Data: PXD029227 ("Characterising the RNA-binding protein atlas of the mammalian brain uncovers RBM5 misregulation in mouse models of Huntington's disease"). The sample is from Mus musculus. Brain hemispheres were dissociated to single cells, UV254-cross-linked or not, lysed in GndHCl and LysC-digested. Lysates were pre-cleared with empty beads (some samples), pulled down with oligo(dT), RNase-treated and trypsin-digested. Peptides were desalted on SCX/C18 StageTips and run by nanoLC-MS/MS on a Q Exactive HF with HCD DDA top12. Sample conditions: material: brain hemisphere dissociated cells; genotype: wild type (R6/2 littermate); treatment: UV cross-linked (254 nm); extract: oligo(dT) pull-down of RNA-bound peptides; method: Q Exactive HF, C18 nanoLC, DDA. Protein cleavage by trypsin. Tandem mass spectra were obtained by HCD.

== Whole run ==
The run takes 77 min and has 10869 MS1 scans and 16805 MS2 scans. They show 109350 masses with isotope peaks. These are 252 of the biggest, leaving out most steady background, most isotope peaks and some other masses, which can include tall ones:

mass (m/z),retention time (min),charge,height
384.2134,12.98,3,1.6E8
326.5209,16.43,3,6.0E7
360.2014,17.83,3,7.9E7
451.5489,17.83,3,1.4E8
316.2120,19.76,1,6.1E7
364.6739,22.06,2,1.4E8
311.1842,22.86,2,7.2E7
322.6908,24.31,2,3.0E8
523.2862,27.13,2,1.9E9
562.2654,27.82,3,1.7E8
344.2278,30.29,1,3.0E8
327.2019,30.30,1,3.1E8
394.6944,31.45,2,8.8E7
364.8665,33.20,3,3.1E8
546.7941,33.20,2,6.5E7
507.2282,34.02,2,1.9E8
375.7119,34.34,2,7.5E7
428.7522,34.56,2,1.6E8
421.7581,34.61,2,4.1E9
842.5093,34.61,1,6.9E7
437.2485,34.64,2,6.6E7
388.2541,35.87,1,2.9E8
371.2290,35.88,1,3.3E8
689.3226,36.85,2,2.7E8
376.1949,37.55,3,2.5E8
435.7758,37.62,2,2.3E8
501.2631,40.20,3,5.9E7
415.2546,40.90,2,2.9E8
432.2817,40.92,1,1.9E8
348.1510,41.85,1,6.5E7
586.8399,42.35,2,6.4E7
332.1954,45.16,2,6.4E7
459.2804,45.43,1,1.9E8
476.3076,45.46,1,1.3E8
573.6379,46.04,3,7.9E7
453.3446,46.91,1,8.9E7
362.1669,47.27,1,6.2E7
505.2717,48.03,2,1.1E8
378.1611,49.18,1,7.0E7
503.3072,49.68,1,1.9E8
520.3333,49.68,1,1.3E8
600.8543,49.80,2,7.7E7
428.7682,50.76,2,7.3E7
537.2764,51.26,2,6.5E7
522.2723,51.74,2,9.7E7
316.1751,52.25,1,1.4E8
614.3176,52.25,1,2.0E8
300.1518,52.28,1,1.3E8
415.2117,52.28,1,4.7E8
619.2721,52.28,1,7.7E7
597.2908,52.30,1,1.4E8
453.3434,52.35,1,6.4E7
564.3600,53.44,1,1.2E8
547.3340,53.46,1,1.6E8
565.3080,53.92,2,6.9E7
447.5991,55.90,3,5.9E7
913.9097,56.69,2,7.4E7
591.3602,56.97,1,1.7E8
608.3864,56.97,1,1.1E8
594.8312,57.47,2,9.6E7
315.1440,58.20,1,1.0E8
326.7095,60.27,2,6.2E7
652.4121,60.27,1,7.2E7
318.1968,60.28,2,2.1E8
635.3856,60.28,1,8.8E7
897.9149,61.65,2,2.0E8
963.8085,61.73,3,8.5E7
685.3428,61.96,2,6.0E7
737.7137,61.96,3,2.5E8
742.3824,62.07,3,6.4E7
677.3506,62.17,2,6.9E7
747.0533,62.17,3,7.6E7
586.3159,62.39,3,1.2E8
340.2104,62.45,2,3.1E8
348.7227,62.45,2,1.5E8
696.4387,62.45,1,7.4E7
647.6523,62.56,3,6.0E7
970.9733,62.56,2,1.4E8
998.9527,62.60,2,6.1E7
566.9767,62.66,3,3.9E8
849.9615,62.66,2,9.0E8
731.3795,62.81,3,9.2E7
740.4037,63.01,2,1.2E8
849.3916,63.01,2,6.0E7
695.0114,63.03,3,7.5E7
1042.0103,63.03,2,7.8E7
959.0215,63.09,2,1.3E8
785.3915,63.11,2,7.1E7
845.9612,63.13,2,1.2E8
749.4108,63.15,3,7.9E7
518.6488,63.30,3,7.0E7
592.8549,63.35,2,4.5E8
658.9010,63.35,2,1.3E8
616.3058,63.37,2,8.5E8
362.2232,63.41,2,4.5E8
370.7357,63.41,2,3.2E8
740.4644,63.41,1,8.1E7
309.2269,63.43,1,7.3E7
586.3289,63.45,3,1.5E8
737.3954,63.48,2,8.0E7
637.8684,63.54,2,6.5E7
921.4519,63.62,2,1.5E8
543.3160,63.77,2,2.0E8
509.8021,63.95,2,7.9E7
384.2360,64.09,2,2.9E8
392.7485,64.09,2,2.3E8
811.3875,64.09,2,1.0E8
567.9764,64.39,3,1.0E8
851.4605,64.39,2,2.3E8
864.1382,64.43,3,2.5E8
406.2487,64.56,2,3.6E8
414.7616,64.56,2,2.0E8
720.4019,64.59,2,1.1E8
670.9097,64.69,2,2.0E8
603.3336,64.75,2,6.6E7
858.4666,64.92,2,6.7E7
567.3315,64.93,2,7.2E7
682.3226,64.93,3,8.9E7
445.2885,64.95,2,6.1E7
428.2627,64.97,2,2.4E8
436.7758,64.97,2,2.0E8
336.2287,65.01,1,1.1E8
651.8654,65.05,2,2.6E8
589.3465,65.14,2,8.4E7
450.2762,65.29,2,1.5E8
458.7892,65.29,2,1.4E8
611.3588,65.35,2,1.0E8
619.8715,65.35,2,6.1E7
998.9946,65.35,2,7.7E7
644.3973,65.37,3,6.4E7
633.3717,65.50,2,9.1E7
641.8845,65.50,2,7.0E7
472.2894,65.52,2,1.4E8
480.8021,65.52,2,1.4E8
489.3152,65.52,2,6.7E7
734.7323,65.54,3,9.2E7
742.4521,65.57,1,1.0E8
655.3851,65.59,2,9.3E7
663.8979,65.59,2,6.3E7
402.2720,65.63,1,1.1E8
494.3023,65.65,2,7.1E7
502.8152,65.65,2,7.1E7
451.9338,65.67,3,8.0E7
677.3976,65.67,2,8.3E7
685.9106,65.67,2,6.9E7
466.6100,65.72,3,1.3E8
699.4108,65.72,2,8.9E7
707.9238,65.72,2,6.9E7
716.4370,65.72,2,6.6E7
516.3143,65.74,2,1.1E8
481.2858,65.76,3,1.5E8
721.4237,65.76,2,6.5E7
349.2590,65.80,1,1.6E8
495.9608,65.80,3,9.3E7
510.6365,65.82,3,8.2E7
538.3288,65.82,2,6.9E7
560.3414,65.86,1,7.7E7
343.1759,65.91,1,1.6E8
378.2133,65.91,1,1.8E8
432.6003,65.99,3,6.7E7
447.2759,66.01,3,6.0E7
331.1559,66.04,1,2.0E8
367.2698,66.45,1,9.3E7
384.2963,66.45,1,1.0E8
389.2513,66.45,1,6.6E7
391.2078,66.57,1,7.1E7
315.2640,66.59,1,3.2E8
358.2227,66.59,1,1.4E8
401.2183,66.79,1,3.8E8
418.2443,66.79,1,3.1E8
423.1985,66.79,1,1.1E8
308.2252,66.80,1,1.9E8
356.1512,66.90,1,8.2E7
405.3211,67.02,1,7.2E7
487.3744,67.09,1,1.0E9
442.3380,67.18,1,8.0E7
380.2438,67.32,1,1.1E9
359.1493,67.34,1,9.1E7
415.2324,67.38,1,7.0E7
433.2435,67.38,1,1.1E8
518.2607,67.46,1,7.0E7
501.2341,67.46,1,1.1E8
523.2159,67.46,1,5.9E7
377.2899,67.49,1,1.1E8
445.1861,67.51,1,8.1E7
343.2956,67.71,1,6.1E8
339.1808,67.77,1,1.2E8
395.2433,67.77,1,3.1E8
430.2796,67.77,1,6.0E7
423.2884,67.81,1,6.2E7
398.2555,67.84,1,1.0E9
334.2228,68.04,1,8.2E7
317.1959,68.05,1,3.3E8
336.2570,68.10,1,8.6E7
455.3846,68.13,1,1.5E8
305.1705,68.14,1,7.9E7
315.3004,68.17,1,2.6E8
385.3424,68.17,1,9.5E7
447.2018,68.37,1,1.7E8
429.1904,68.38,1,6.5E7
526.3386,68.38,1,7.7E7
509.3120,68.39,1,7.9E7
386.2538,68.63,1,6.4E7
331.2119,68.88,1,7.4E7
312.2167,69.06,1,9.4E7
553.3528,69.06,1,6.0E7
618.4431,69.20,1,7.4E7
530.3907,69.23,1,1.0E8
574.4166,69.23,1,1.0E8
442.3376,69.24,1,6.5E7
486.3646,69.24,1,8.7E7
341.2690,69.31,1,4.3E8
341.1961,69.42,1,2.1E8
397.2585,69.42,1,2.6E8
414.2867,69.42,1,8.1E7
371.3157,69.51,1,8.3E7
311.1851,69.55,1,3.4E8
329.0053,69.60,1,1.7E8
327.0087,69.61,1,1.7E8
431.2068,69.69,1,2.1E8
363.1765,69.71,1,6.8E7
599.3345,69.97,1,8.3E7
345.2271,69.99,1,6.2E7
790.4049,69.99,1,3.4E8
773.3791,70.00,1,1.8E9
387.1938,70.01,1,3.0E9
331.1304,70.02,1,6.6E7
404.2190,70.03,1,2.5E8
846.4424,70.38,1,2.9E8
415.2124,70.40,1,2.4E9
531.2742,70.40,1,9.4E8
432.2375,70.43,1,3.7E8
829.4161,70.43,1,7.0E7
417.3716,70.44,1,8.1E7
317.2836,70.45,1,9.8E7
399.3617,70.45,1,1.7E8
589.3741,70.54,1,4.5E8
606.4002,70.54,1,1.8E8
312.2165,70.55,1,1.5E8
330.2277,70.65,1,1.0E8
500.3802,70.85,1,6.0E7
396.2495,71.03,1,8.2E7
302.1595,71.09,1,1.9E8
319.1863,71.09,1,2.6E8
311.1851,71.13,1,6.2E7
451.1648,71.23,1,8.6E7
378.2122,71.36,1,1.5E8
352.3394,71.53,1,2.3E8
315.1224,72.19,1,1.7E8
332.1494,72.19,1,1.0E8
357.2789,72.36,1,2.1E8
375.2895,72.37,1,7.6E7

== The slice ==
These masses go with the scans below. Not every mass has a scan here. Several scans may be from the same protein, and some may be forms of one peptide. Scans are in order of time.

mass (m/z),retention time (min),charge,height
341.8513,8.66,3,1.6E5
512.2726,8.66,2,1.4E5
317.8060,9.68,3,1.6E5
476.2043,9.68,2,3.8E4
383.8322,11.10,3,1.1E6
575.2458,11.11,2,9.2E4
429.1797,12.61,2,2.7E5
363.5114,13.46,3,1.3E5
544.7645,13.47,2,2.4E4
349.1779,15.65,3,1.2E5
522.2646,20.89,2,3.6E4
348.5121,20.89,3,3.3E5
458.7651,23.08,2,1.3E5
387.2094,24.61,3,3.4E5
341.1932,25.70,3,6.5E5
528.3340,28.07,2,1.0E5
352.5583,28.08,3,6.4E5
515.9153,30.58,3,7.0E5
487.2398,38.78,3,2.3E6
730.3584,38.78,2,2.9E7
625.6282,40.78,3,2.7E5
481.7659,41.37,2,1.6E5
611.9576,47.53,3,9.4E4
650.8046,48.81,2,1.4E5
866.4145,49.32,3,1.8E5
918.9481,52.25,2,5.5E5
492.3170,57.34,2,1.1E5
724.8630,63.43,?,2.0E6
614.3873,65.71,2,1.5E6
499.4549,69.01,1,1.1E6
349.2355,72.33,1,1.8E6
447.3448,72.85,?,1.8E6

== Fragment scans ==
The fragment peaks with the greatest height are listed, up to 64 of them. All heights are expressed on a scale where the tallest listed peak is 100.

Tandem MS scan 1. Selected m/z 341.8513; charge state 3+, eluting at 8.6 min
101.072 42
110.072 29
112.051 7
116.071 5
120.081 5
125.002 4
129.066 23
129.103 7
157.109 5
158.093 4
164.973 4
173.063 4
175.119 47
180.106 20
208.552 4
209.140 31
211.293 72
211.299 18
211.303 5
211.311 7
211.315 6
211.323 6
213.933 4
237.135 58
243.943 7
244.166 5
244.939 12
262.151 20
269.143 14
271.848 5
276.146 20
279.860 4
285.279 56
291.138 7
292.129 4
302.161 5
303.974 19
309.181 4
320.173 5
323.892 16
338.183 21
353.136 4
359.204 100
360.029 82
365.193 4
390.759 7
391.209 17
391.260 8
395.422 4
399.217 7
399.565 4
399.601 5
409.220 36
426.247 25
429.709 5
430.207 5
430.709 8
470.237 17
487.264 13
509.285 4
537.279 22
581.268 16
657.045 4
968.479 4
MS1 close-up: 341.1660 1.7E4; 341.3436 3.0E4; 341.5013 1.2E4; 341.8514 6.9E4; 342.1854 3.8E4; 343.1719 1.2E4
Top hit: HVTAQQPSR
ID confidence: 0.99
Matched peaks: [(101.072, "imm. Q"), (110.072, "imm. H"), (157.109, "y1-H2O"), (158.093, "y1-NH3"), (175.119, "y1"), (180.106, "y3^2+"), (209.140, "a2"), (237.135, "b2"), (262.151, "y2"), (269.143, "b5^2+"), (320.173, "b3-H2O"), (338.183, "b3"), (359.204, "y3"), (391.209, "b4-H2O"), (409.220, "b4"), (470.237, "y4-NH3"), (487.264, "y4"), (509.285, "a5"), (537.279, "b5")]

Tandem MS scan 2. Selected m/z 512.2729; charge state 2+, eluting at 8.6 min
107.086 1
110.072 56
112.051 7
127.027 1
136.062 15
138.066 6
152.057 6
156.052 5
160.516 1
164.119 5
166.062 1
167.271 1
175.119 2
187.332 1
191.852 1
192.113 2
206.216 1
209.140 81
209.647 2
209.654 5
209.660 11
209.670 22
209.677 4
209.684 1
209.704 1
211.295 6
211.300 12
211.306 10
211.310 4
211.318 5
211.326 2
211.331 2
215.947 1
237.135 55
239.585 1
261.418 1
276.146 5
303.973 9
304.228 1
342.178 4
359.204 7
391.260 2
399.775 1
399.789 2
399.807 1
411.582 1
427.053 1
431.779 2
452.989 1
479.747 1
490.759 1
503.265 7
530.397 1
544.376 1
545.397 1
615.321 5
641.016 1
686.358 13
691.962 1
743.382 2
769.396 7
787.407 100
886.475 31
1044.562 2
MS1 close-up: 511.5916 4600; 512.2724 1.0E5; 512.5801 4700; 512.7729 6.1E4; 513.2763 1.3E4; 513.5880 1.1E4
The same neutral mass as scan 1, at another charge and at about the same time. Recurring here: scan 1's b2, y1 and y3.
Top hit: HVTAQQPSR
ID confidence: 0.99
Matched peaks: [(110.072, "imm. H"), (175.119, "y1"), (209.140, "a2"), (237.135, "b2"), (342.178, "y3-NH3"), (359.204, "y3"), (503.265, "precursor-H2O^2+"), (615.321, "y5"), (686.358, "y6"), (769.396, "y7-H2O"), (787.407, "y7"), (886.475, "y8")]

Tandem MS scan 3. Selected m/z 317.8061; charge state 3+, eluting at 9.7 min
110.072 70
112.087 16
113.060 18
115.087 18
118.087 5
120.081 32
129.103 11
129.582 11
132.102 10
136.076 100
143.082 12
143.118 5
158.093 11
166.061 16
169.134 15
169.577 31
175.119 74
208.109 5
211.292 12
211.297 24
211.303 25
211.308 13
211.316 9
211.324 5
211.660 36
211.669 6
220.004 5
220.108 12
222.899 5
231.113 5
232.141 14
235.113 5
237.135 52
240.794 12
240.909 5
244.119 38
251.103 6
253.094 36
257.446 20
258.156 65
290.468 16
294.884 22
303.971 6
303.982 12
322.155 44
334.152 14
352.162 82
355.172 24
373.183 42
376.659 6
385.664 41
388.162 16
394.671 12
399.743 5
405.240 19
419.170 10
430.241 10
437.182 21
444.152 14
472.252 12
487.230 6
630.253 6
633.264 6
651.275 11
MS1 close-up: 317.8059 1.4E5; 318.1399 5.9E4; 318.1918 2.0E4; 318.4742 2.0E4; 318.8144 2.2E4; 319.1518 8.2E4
Top hit: VHDYDM(ox)R
ID confidence: 0.98
Matched peaks: [(110.072, "imm. H"), (112.087, "imm. R-NH3"), (136.076, "imm. Y"), (158.093, "y1-NH3"), (175.119, "y1"), (237.135, "b2"), (258.156, "y2-CH4SO"), (322.155, "y2"), (334.152, "b3-H2O"), (352.162, "b3"), (373.183, "y3-CH4SO"), (419.170, "y3-H2O"), (437.182, "y3"), (630.253, "b5"), (651.275, "y5-CH4SO")]

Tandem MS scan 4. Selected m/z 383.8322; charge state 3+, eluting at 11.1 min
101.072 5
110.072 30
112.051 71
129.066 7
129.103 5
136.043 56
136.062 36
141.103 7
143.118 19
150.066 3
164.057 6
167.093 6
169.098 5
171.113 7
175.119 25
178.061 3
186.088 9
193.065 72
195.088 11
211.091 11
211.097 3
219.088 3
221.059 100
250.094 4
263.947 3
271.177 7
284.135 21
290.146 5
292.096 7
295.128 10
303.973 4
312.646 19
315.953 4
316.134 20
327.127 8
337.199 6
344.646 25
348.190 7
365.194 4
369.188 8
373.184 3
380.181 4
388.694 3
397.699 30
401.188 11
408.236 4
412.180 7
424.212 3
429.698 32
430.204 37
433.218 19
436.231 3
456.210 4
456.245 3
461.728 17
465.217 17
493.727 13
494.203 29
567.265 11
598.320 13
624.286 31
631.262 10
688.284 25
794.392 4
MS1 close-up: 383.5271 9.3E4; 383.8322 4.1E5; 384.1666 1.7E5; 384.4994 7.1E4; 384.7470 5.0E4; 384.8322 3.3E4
Top hit: M(diox)GAGLGHGM(ox)DR
ID confidence: 0.90
Matched peaks: [(101.072, "int. GA-CO"), (110.072, "imm. H"), (129.066, "int. GA"), (136.043, "a1"), (143.118, "int. GL-CO"), (167.093, "int. GH-CO"), (171.113, "int. GL"), (175.119, "y1"), (186.088, "int. GAG"), (193.065, "a2"), (195.088, "int. GH"), (221.059, "b2"), (284.135, "y5-CH4SO^2+"), (290.146, "y2"), (292.096, "b3"), (312.646, "y6-CH4SO^2+"), (316.134, "y5^2+"), (344.646, "y6^2+"), (365.194, "int. GLGH"), (369.188, "y7-CH4SO^2+"), (373.184, "y3-CH4SO"), (397.699, "y8-CH4SO^2+"), (401.188, "y7^2+"), (429.698, "y8^2+"), (430.204, "y4-CH4SO"), (433.218, "y9-CH4SO^2+"), (456.210, "y9-H2O^2+"), (461.728, "y10-CH4SO^2+"), (465.217, "y9^2+"), (493.727, "y10^2+"), (494.203, "y4"), (567.265, "y5-CH4SO"), (624.286, "y6-CH4SO"), (631.262, "y5"), (688.284, "y6"), (794.392, "y8-CH4SO")]

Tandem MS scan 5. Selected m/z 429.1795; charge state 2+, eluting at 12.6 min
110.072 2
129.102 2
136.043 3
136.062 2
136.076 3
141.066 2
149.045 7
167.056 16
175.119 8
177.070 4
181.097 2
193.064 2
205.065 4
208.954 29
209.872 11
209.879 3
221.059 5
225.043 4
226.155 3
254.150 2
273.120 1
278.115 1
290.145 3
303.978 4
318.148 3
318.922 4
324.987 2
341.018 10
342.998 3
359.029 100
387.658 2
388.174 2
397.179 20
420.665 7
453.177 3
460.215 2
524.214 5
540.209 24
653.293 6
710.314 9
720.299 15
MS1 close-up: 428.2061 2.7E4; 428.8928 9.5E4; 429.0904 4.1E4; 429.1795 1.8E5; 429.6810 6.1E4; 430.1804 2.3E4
Top hit: M(ox)GLSM(diox)DR
ID confidence: 0.90
Matched peaks: [(141.066, "b2-CH4SO"), (175.119, "y1"), (177.070, "a2"), (205.065, "b2"), (254.150, "b3-CH4SO"), (273.120, "y2-NH3"), (290.145, "y2"), (318.148, "b3"), (397.179, "precursor-CH4SO^2+"), (420.665, "precursor-NH3^2+"), (453.177, "y3"), (540.209, "y4"), (653.293, "y5"), (710.314, "y6")]

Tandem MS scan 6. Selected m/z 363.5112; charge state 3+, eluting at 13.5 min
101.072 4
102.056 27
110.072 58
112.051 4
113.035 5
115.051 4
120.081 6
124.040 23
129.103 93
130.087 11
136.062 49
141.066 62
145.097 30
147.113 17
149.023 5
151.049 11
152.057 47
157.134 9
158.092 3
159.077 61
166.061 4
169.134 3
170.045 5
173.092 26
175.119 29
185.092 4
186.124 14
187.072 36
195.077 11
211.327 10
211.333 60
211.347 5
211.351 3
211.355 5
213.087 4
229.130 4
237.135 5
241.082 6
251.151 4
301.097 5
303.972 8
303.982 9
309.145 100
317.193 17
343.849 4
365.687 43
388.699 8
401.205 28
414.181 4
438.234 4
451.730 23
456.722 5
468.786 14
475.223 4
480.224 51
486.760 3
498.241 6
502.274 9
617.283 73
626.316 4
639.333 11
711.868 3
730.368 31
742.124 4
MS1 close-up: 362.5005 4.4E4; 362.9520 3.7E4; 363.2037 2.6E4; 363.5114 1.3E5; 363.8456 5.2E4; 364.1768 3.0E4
Top hit: GETALHM(diox)AAR
ID confidence: 0.90
Matched peaks: [(102.056, "imm. E"), (110.072, "imm. H"), (145.097, "int. TA-CO"), (158.092, "y1-NH3"), (159.077, "a2"), (173.092, "int. TA"), (175.119, "y1"), (187.072, "b2"), (229.130, "y2-NH3"), (251.151, "int. LH"), (301.097, "int. HM(diox)"), (309.145, "y5^2+"), (317.193, "y3"), (365.687, "y6^2+"), (401.205, "y7^2+"), (414.181, "int. LHM(diox)"), (451.730, "y8^2+"), (480.224, "y4"), (617.283, "y5"), (730.368, "y6")]

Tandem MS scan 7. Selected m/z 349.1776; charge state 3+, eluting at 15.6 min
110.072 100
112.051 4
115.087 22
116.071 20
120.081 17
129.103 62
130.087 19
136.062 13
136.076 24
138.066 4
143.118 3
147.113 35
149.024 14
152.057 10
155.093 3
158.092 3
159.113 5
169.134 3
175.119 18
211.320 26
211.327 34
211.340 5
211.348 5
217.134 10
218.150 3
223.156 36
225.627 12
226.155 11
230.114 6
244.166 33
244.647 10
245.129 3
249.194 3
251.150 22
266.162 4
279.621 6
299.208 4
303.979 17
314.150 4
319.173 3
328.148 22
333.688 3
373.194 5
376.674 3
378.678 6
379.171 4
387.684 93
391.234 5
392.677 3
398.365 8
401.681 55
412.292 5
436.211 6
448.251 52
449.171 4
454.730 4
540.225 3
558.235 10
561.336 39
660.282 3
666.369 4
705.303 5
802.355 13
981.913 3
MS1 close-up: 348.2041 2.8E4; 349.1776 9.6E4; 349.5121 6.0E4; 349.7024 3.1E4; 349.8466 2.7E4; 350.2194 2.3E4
Top hit: HKEM(diox)PFPK
ID confidence: 0.90
Matched peaks: [(110.072, "imm. H"), (120.081, "imm. F"), (129.103, "y1-H2O"), (130.087, "y1-NH3"), (147.113, "y1"), (226.155, "y2-H2O"), (244.166, "y2"), (244.647, "y4^2+"), (266.162, "b2"), (279.621, "b4^2+"), (328.148, "b5^2+"), (391.234, "y3"), (392.677, "b6-H2O^2+"), (401.681, "b6^2+"), (454.730, "y7^2+"), (540.225, "b4-H2O"), (558.235, "b4"), (802.355, "b6")]

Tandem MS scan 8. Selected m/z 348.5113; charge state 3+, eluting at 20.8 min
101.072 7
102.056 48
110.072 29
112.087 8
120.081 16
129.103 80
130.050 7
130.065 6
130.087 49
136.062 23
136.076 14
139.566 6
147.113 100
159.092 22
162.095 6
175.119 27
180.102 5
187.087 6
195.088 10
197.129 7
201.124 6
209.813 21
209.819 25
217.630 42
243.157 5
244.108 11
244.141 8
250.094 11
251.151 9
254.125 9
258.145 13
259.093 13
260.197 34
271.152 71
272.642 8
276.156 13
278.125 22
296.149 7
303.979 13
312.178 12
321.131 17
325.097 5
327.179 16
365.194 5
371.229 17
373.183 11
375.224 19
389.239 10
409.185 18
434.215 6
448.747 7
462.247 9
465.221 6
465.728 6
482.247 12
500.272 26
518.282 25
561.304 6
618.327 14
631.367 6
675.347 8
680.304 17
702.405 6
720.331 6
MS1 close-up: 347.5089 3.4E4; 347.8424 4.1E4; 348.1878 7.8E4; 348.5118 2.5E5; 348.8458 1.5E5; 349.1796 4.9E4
Top hit: M(ox)GHALEEIK
ID confidence: 0.99
Matched peaks: [(102.056, "imm. E"), (110.072, "imm. H"), (129.103, "y1-H2O"), (130.087, "y1-NH3"), (147.113, "y1"), (260.197, "y2"), (278.125, "b3-CH4SO"), (327.179, "precursor-CH4SO^3+"), (371.229, "y3-H2O"), (389.239, "y3"), (448.747, "y8^2+"), (462.247, "b5-CH4SO"), (500.272, "y4-H2O"), (518.282, "y4"), (631.367, "y5"), (702.405, "y6"), (720.331, "b7-CH4SO")]

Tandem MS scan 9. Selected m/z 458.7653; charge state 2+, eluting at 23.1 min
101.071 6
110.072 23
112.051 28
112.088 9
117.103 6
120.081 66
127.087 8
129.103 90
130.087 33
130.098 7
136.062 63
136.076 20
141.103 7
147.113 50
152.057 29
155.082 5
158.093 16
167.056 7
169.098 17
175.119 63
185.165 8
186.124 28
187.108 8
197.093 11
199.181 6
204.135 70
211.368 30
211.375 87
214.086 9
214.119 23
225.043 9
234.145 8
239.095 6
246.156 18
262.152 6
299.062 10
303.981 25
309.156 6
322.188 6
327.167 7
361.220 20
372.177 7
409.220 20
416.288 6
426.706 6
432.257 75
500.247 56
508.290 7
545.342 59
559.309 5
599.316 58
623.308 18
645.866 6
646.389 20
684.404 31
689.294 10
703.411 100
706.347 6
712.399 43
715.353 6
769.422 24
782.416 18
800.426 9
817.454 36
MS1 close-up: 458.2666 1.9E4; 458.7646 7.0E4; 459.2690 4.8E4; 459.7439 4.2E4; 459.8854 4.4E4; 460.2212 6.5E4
Top hit: VNGTLAVSR
ID confidence: 0.99
Matched peaks: [(112.088, "imm. R-NH3"), (158.093, "y1-NH3"), (175.119, "y1"), (186.124, "a2"), (197.093, "b2-NH3"), (214.119, "b2"), (262.152, "y2"), (361.220, "y3"), (432.257, "y4"), (545.342, "y5"), (646.389, "y6"), (703.411, "y7"), (800.426, "y8-NH3"), (817.454, "y8")]

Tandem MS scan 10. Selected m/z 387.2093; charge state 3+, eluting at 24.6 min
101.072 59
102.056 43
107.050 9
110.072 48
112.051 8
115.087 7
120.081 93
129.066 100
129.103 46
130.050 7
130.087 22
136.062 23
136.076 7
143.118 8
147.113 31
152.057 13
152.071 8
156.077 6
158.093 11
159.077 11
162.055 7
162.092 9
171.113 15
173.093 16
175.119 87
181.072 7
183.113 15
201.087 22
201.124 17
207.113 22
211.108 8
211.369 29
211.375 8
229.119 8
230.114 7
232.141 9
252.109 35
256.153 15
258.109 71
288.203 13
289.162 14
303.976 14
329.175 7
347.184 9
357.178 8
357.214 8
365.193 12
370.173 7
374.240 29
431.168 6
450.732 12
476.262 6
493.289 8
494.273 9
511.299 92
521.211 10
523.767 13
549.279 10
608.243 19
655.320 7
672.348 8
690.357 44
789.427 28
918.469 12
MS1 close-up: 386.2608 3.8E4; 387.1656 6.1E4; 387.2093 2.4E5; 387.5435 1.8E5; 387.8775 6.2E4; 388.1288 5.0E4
Top hit: no reliable match

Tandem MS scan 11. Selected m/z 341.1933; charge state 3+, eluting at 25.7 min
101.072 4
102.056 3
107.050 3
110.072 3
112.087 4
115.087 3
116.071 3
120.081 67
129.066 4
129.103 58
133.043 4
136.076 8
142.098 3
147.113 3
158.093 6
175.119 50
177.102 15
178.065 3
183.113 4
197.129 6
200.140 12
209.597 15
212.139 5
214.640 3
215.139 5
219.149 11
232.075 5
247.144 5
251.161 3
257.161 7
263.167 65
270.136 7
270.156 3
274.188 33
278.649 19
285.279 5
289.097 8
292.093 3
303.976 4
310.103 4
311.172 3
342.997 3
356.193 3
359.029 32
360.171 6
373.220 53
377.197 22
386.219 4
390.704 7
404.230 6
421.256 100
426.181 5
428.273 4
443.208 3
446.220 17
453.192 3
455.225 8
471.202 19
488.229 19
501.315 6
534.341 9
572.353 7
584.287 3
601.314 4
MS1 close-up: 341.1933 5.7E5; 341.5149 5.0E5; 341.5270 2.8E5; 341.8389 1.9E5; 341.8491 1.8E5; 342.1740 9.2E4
Top hit: KAC(cam)QIFVR
ID confidence: 0.99
Matched peaks: [(101.072, "imm. Q"), (112.087, "imm. R-NH3"), (120.081, "imm. F"), (133.043, "imm. C(cam)"), (158.093, "y1-NH3"), (175.119, "y1"), (183.113, "b2-NH3"), (200.140, "b2"), (219.149, "int. FV-CO"), (232.075, "int. AC(cam)"), (247.144, "int. FV"), (257.161, "y2-NH3"), (274.188, "y2"), (289.097, "int. C(cam)Q"), (360.171, "b3"), (404.230, "y3-NH3"), (421.256, "y3"), (471.202, "b4-NH3"), (488.229, "b4"), (534.341, "y4"), (584.287, "b5-NH3"), (601.314, "b5")]

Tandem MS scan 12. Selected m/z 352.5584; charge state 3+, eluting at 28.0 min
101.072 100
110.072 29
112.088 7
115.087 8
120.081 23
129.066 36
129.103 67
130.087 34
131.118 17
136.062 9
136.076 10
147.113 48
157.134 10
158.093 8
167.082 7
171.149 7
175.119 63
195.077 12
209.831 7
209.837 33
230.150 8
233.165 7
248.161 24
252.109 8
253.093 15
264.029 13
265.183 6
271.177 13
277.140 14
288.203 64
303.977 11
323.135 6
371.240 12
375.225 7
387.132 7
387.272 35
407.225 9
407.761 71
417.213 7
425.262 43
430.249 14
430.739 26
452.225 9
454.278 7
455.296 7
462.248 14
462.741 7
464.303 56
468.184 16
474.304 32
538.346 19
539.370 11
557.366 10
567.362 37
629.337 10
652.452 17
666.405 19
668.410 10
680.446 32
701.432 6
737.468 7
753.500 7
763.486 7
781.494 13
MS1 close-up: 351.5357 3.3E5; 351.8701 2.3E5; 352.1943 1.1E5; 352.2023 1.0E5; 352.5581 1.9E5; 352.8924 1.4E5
Top hit: GALTRPVLTK
ID confidence: 0.99
Matched peaks: [(101.072, "a2"), (112.088, "imm. R-NH3"), (129.066, "b2"), (129.103, "y1-H2O"), (130.087, "y1-NH3"), (147.113, "y1"), (230.150, "y2-H2O"), (248.161, "y2"), (371.240, "int. LTR"), (407.761, "y7^2+"), (454.278, "int. TRPV"), (455.296, "y8-H2O^2+"), (464.303, "y8^2+"), (557.366, "y5")]
Further peaks fit a co-eluting peptide: TDHNLSVLR (3+), giving y1 175.119, y2 288.203, y3 387.272, b4 468.184, y4 474.304, y6 701.432

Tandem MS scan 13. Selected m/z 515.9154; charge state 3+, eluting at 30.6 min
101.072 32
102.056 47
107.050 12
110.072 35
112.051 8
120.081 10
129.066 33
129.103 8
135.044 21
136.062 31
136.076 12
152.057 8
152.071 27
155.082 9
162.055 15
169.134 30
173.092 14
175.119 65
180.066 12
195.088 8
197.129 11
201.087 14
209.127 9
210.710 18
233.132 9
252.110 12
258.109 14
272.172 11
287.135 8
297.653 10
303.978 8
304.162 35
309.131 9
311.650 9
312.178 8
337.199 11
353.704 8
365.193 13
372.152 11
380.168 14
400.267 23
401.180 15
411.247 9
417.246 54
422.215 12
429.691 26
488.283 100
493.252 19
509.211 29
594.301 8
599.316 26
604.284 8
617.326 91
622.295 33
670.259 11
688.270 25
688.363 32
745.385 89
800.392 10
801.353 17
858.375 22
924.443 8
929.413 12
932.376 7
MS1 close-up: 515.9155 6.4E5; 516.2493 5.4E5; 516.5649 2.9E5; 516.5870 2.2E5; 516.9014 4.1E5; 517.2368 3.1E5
Top hit: no reliable match

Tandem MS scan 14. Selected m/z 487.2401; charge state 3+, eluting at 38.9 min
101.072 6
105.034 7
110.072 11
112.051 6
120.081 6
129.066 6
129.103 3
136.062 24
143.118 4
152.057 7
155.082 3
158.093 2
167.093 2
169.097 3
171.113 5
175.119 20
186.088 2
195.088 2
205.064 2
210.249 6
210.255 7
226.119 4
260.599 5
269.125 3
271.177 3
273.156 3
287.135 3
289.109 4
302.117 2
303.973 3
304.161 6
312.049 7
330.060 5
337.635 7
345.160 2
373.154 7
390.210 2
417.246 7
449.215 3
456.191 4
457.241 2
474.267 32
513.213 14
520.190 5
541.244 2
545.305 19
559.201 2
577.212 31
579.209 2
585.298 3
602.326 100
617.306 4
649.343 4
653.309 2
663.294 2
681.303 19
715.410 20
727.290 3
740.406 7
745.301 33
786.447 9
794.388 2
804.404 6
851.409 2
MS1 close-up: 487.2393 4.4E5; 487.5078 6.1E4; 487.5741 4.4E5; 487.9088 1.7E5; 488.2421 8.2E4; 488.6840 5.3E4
Top hit: M(ox)GPAM(ox)GPALGAGIER
ID confidence: 0.99
Matched peaks: [(101.072, "int. GA-CO"), (129.066, "int. GA"), (143.118, "int. LG-CO"), (155.082, "int. GP"), (158.093, "y1-NH3"), (169.097, "int. PA"), (171.113, "int. LG"), (175.119, "y1"), (186.088, "int. GAG"), (205.064, "b2"), (226.119, "int. GPA"), (273.156, "y5^2+"), (287.135, "y2-NH3"), (302.117, "b3"), (304.161, "y2"), (345.160, "a4"), (373.154, "b4"), (417.246, "y3"), (456.191, "b5-CH4SO"), (457.241, "y4-NH3"), (474.267, "y4"), (513.213, "b6-CH4SO"), (520.190, "b5"), (541.244, "int. PAM(ox)GPA"), (545.305, "y5"), (559.201, "b6-H2O"), (577.212, "b6"), (585.298, "y6-NH3"), (602.326, "y6"), (681.303, "b8-CH4SO"), (715.410, "y7"), (727.290, "b8-H2O"), (745.301, "b8"), (786.447, "y8"), (794.388, "b9-CH4SO"), (851.409, "b10-CH4SO")]

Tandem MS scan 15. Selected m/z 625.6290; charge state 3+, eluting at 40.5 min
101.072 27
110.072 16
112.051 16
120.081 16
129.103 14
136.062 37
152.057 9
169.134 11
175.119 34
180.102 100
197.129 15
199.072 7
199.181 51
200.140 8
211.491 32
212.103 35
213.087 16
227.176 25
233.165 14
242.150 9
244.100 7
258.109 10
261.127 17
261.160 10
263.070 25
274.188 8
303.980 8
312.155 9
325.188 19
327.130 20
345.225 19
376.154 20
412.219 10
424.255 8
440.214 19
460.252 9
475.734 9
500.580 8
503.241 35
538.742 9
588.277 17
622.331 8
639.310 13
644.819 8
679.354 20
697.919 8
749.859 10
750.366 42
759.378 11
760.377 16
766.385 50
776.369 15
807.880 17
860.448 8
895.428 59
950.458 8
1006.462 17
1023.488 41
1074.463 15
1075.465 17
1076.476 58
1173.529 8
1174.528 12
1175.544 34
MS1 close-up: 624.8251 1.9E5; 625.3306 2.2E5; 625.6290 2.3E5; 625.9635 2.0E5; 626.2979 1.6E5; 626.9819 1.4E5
Top hit: IM(ox)DPNIVGNEH(ox)YDVAR
ID confidence: 0.35
Matched peaks: [(110.072, "imm. H"), (175.119, "y1"), (197.129, "b2-CH4SO"), (261.127, "b2"), (312.155, "b3-CH4SO"), (325.188, "int. PNI"), (327.130, "int. DPN"), (345.225, "y3"), (376.154, "b3"), (424.255, "int. PNIV"), (440.214, "int. DPNI"), (460.252, "y4"), (500.580, "y13^3+"), (538.742, "y9^2+"), (588.277, "y10^2+"), (644.819, "y11^2+"), (750.366, "y13^2+"), (776.369, "y6"), (807.880, "y14^2+"), (1076.476, "y9"), (1175.544, "y10")]

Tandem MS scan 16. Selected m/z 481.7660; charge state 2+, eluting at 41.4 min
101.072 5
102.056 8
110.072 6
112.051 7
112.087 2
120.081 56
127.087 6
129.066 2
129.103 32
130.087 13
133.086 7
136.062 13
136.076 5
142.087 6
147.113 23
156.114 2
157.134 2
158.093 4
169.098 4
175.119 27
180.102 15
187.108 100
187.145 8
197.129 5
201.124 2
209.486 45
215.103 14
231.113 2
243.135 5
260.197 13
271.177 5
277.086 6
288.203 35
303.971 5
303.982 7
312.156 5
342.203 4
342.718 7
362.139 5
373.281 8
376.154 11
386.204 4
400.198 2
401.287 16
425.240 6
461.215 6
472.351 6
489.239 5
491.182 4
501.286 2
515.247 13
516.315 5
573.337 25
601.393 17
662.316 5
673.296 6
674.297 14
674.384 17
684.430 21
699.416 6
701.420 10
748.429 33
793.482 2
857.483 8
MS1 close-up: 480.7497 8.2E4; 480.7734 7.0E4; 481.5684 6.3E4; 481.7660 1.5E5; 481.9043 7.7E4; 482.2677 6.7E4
Top hit: DVM(ox)EVILK
ID confidence: 0.99
Matched peaks: [(102.056, "imm. E"), (129.103, "y1-H2O"), (130.087, "y1-NH3"), (147.113, "y1"), (187.108, "a2"), (215.103, "b2"), (260.197, "y2"), (342.203, "int. EVI"), (362.139, "b3"), (373.281, "y3"), (376.154, "int. VM(ox)E"), (472.351, "y4"), (489.239, "int. M(ox)EVI"), (491.182, "b4"), (601.393, "y5"), (684.430, "y6-CH4SO"), (748.429, "y6")]

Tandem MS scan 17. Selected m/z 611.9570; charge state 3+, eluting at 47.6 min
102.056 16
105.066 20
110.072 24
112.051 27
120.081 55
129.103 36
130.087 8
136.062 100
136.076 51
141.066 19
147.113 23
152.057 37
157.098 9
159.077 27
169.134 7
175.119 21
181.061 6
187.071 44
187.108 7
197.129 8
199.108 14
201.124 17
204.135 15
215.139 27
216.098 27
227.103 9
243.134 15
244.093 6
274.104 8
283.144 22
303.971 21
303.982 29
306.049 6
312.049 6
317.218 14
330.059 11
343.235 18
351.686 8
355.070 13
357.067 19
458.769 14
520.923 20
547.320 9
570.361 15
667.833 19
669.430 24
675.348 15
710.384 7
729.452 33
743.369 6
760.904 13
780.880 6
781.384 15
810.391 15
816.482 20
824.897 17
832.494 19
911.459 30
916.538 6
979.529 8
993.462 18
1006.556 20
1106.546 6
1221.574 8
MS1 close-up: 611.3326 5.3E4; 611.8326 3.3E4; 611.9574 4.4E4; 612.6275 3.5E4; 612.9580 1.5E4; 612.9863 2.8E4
Top hit: GESPELDLSYSHSDLGK
ID confidence: 0.99
Matched peaks: [(102.056, "imm. E"), (110.072, "imm. H"), (129.103, "y1-H2O"), (130.087, "y1-NH3"), (136.076, "imm. Y"), (147.113, "y1"), (159.077, "a2"), (187.071, "b2"), (187.108, "y2-NH3"), (204.135, "y2"), (274.104, "b3"), (317.218, "y3"), (520.923, "y14^3+"), (667.833, "y12^2+"), (743.369, "y7"), (780.880, "y14^2+"), (993.462, "y9"), (1106.546, "y10"), (1221.574, "y11")]

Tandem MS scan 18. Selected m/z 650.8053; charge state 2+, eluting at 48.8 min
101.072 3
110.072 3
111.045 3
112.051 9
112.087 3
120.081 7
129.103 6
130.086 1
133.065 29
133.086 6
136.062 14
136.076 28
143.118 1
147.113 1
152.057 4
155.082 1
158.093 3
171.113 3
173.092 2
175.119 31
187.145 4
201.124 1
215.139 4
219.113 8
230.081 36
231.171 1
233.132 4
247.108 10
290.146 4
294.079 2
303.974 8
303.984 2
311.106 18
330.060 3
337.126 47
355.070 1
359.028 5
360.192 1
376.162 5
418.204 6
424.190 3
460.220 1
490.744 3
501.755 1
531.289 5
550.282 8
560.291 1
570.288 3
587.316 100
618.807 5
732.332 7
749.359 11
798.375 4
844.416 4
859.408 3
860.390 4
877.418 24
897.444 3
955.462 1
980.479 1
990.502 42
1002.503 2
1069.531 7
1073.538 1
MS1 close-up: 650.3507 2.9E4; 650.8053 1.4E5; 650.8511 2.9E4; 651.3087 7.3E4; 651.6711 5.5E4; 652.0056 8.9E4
Top hit: YM(ox)IQW(diox)IQDR
ID confidence: 0.90
Matched peaks: [(101.072, "imm. Q"), (112.087, "imm. R-NH3"), (136.076, "imm. Y"), (158.093, "y1-NH3"), (175.119, "y1"), (247.108, "b2-CH4SO"), (290.146, "y2"), (311.106, "b2"), (360.192, "b3-CH4SO"), (418.204, "y3"), (424.190, "b3"), (460.220, "int. IQW(diox)"), (531.289, "y4"), (618.807, "precursor-CH4SO^2+"), (732.332, "y5-NH3"), (749.359, "y5"), (859.408, "y6-H2O"), (860.390, "y6-NH3"), (877.418, "y6"), (990.502, "y7"), (1073.538, "y8-CH4SO")]

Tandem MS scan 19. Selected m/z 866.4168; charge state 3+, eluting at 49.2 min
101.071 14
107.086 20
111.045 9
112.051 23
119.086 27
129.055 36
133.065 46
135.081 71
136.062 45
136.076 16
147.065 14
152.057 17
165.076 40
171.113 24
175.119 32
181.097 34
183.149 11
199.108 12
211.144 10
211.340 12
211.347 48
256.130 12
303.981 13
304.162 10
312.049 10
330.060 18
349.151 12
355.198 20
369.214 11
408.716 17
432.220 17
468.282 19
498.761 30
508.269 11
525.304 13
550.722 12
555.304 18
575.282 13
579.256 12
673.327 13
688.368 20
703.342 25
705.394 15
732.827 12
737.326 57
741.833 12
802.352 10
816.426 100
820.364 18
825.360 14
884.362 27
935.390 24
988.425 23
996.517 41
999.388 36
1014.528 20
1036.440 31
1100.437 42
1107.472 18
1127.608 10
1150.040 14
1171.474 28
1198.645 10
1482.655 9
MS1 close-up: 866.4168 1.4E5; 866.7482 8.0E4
Top hit: IPSAVGYQPTLATDMGTM(ox)QERITT
ID confidence: 0.40
Could also be: IPSAVGYQPTLATDM(ox)GTMQERITT, probability 0.35
The doubt is over which residue is modified.
Matched peaks, assuming the first: [(101.071, "imm. Q"), (136.076, "imm. Y"), (183.149, "a2"), (211.144, "b2"), (369.214, "b4"), (468.282, "b5"), (525.304, "b6"), (688.368, "b7"), (816.426, "b8"), (996.517, "b10-H2O"), (1014.528, "b10"), (1127.608, "b11"), (1198.645, "b12")]

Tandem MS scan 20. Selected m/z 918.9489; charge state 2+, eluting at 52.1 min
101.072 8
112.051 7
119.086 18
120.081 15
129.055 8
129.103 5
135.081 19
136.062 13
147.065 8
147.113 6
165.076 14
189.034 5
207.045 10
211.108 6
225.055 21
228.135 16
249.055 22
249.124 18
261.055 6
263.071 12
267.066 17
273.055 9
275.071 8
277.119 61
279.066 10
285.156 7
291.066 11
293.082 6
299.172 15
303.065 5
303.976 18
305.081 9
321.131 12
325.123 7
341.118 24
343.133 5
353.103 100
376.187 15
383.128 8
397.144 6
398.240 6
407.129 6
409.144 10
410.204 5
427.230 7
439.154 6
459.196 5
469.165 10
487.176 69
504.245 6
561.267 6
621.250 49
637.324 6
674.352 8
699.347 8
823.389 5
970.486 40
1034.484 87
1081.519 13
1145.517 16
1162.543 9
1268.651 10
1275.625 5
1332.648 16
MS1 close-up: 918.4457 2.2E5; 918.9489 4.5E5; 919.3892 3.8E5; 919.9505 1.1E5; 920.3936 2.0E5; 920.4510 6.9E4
Top hit: unidentified

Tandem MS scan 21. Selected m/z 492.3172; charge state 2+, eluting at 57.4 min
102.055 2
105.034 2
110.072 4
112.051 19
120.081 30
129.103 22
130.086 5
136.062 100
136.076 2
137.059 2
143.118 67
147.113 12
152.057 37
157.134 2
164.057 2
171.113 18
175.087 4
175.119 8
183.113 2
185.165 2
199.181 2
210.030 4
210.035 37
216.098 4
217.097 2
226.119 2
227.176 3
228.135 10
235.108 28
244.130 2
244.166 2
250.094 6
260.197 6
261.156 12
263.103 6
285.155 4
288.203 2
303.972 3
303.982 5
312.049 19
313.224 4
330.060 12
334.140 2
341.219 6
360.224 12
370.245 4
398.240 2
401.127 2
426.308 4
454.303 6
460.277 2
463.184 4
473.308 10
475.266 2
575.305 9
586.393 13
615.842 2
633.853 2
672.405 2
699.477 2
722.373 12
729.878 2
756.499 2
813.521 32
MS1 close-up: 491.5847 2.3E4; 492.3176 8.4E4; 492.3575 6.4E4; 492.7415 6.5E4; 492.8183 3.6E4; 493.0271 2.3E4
Top hit: GLGGLILVNK
ID confidence: 0.99
Matched peaks: [(129.103, "y1-H2O"), (130.086, "y1-NH3"), (143.118, "a2"), (147.113, "y1"), (171.113, "b2"), (228.135, "b3"), (244.130, "y2-NH3"), (261.156, "y2"), (285.155, "b4"), (341.219, "int. LGGL"), (360.224, "y3"), (370.245, "a5"), (398.240, "b5"), (473.308, "y4"), (586.393, "y5"), (699.477, "y6"), (756.499, "y7"), (813.521, "y8")]

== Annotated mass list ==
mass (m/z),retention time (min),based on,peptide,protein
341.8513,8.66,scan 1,HVTAQQPSR,Hnrnpdl
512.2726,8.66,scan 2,HVTAQQPSR,Hnrnpdl
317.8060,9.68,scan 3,VHDYDM(ox)R,Ythdc1
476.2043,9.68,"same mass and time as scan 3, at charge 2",VHDYDM(ox)R,Ythdc1
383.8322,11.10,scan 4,M(diox)GAGLGHGM(ox)DR,Hnrnpm
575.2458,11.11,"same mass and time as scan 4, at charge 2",M(diox)GAGLGHGM(ox)DR,Hnrnpm
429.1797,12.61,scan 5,M(ox)GLSM(diox)DR,Hnrnpm (or a close relative)
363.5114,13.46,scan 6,GETALHM(diox)AAR,Ank2 (or a close relative)
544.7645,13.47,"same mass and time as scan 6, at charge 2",GETALHM(diox)AAR,Ank2 (or a close relative)
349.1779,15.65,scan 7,HKEM(diox)PFPK,"CSN2 of Bos taurus, a contaminant"
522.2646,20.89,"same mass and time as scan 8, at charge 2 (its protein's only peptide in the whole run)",M(ox)GHALEEIK,Khdrbs3 (rests on one peptide)
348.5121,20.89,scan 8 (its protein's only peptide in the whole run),M(ox)GHALEEIK,Khdrbs3 (rests on one peptide)
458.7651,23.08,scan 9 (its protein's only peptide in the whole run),VNGTLAVSR,Ppm1f (rests on one peptide)
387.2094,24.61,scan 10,unknown,-
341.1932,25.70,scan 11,KAC(cam)QIFVR,Hnrnpm
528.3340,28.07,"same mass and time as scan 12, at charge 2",GALTRPVLTK,Chtop
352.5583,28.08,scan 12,GALTRPVLTK,Chtop
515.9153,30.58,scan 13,unknown,-
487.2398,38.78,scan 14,M(ox)GPAM(ox)GPALGAGIER,Hnrnpm
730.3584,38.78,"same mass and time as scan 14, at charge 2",M(ox)GPAM(ox)GPALGAGIER,Hnrnpm
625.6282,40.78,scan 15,IM(ox)DPNIVGNEH(ox)YDVAR (only a guess),"Atp5f1b, if the peptide is right"
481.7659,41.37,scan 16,DVM(ox)EVILK,L2hgdh
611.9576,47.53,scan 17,GESPELDLSYSHSDLGK,Mag
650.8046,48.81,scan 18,YM(ox)IQW(diox)IQDR,Enpp6
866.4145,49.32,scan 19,IPSAVGYQPTLATDMGTM(ox)QERITT (only a guess),"Atp5f1b, if the peptide is right"
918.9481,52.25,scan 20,unknown,-
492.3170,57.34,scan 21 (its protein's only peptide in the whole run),GLGGLILVNK,Asrgl1 (rests on one peptide)
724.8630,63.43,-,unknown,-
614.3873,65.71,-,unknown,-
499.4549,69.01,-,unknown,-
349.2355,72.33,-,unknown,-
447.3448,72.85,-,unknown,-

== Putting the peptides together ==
- Scans 4, 5, 11 and 14: 4 peptides of Heterogeneous nuclear ribonucleoprotein M (Hnrnpm, Q9D0E1). These scans cover residues 418-428, 524-530, 591-605 and 650-657 of its 729 residues. 1 of the peptides could also come from a close relative.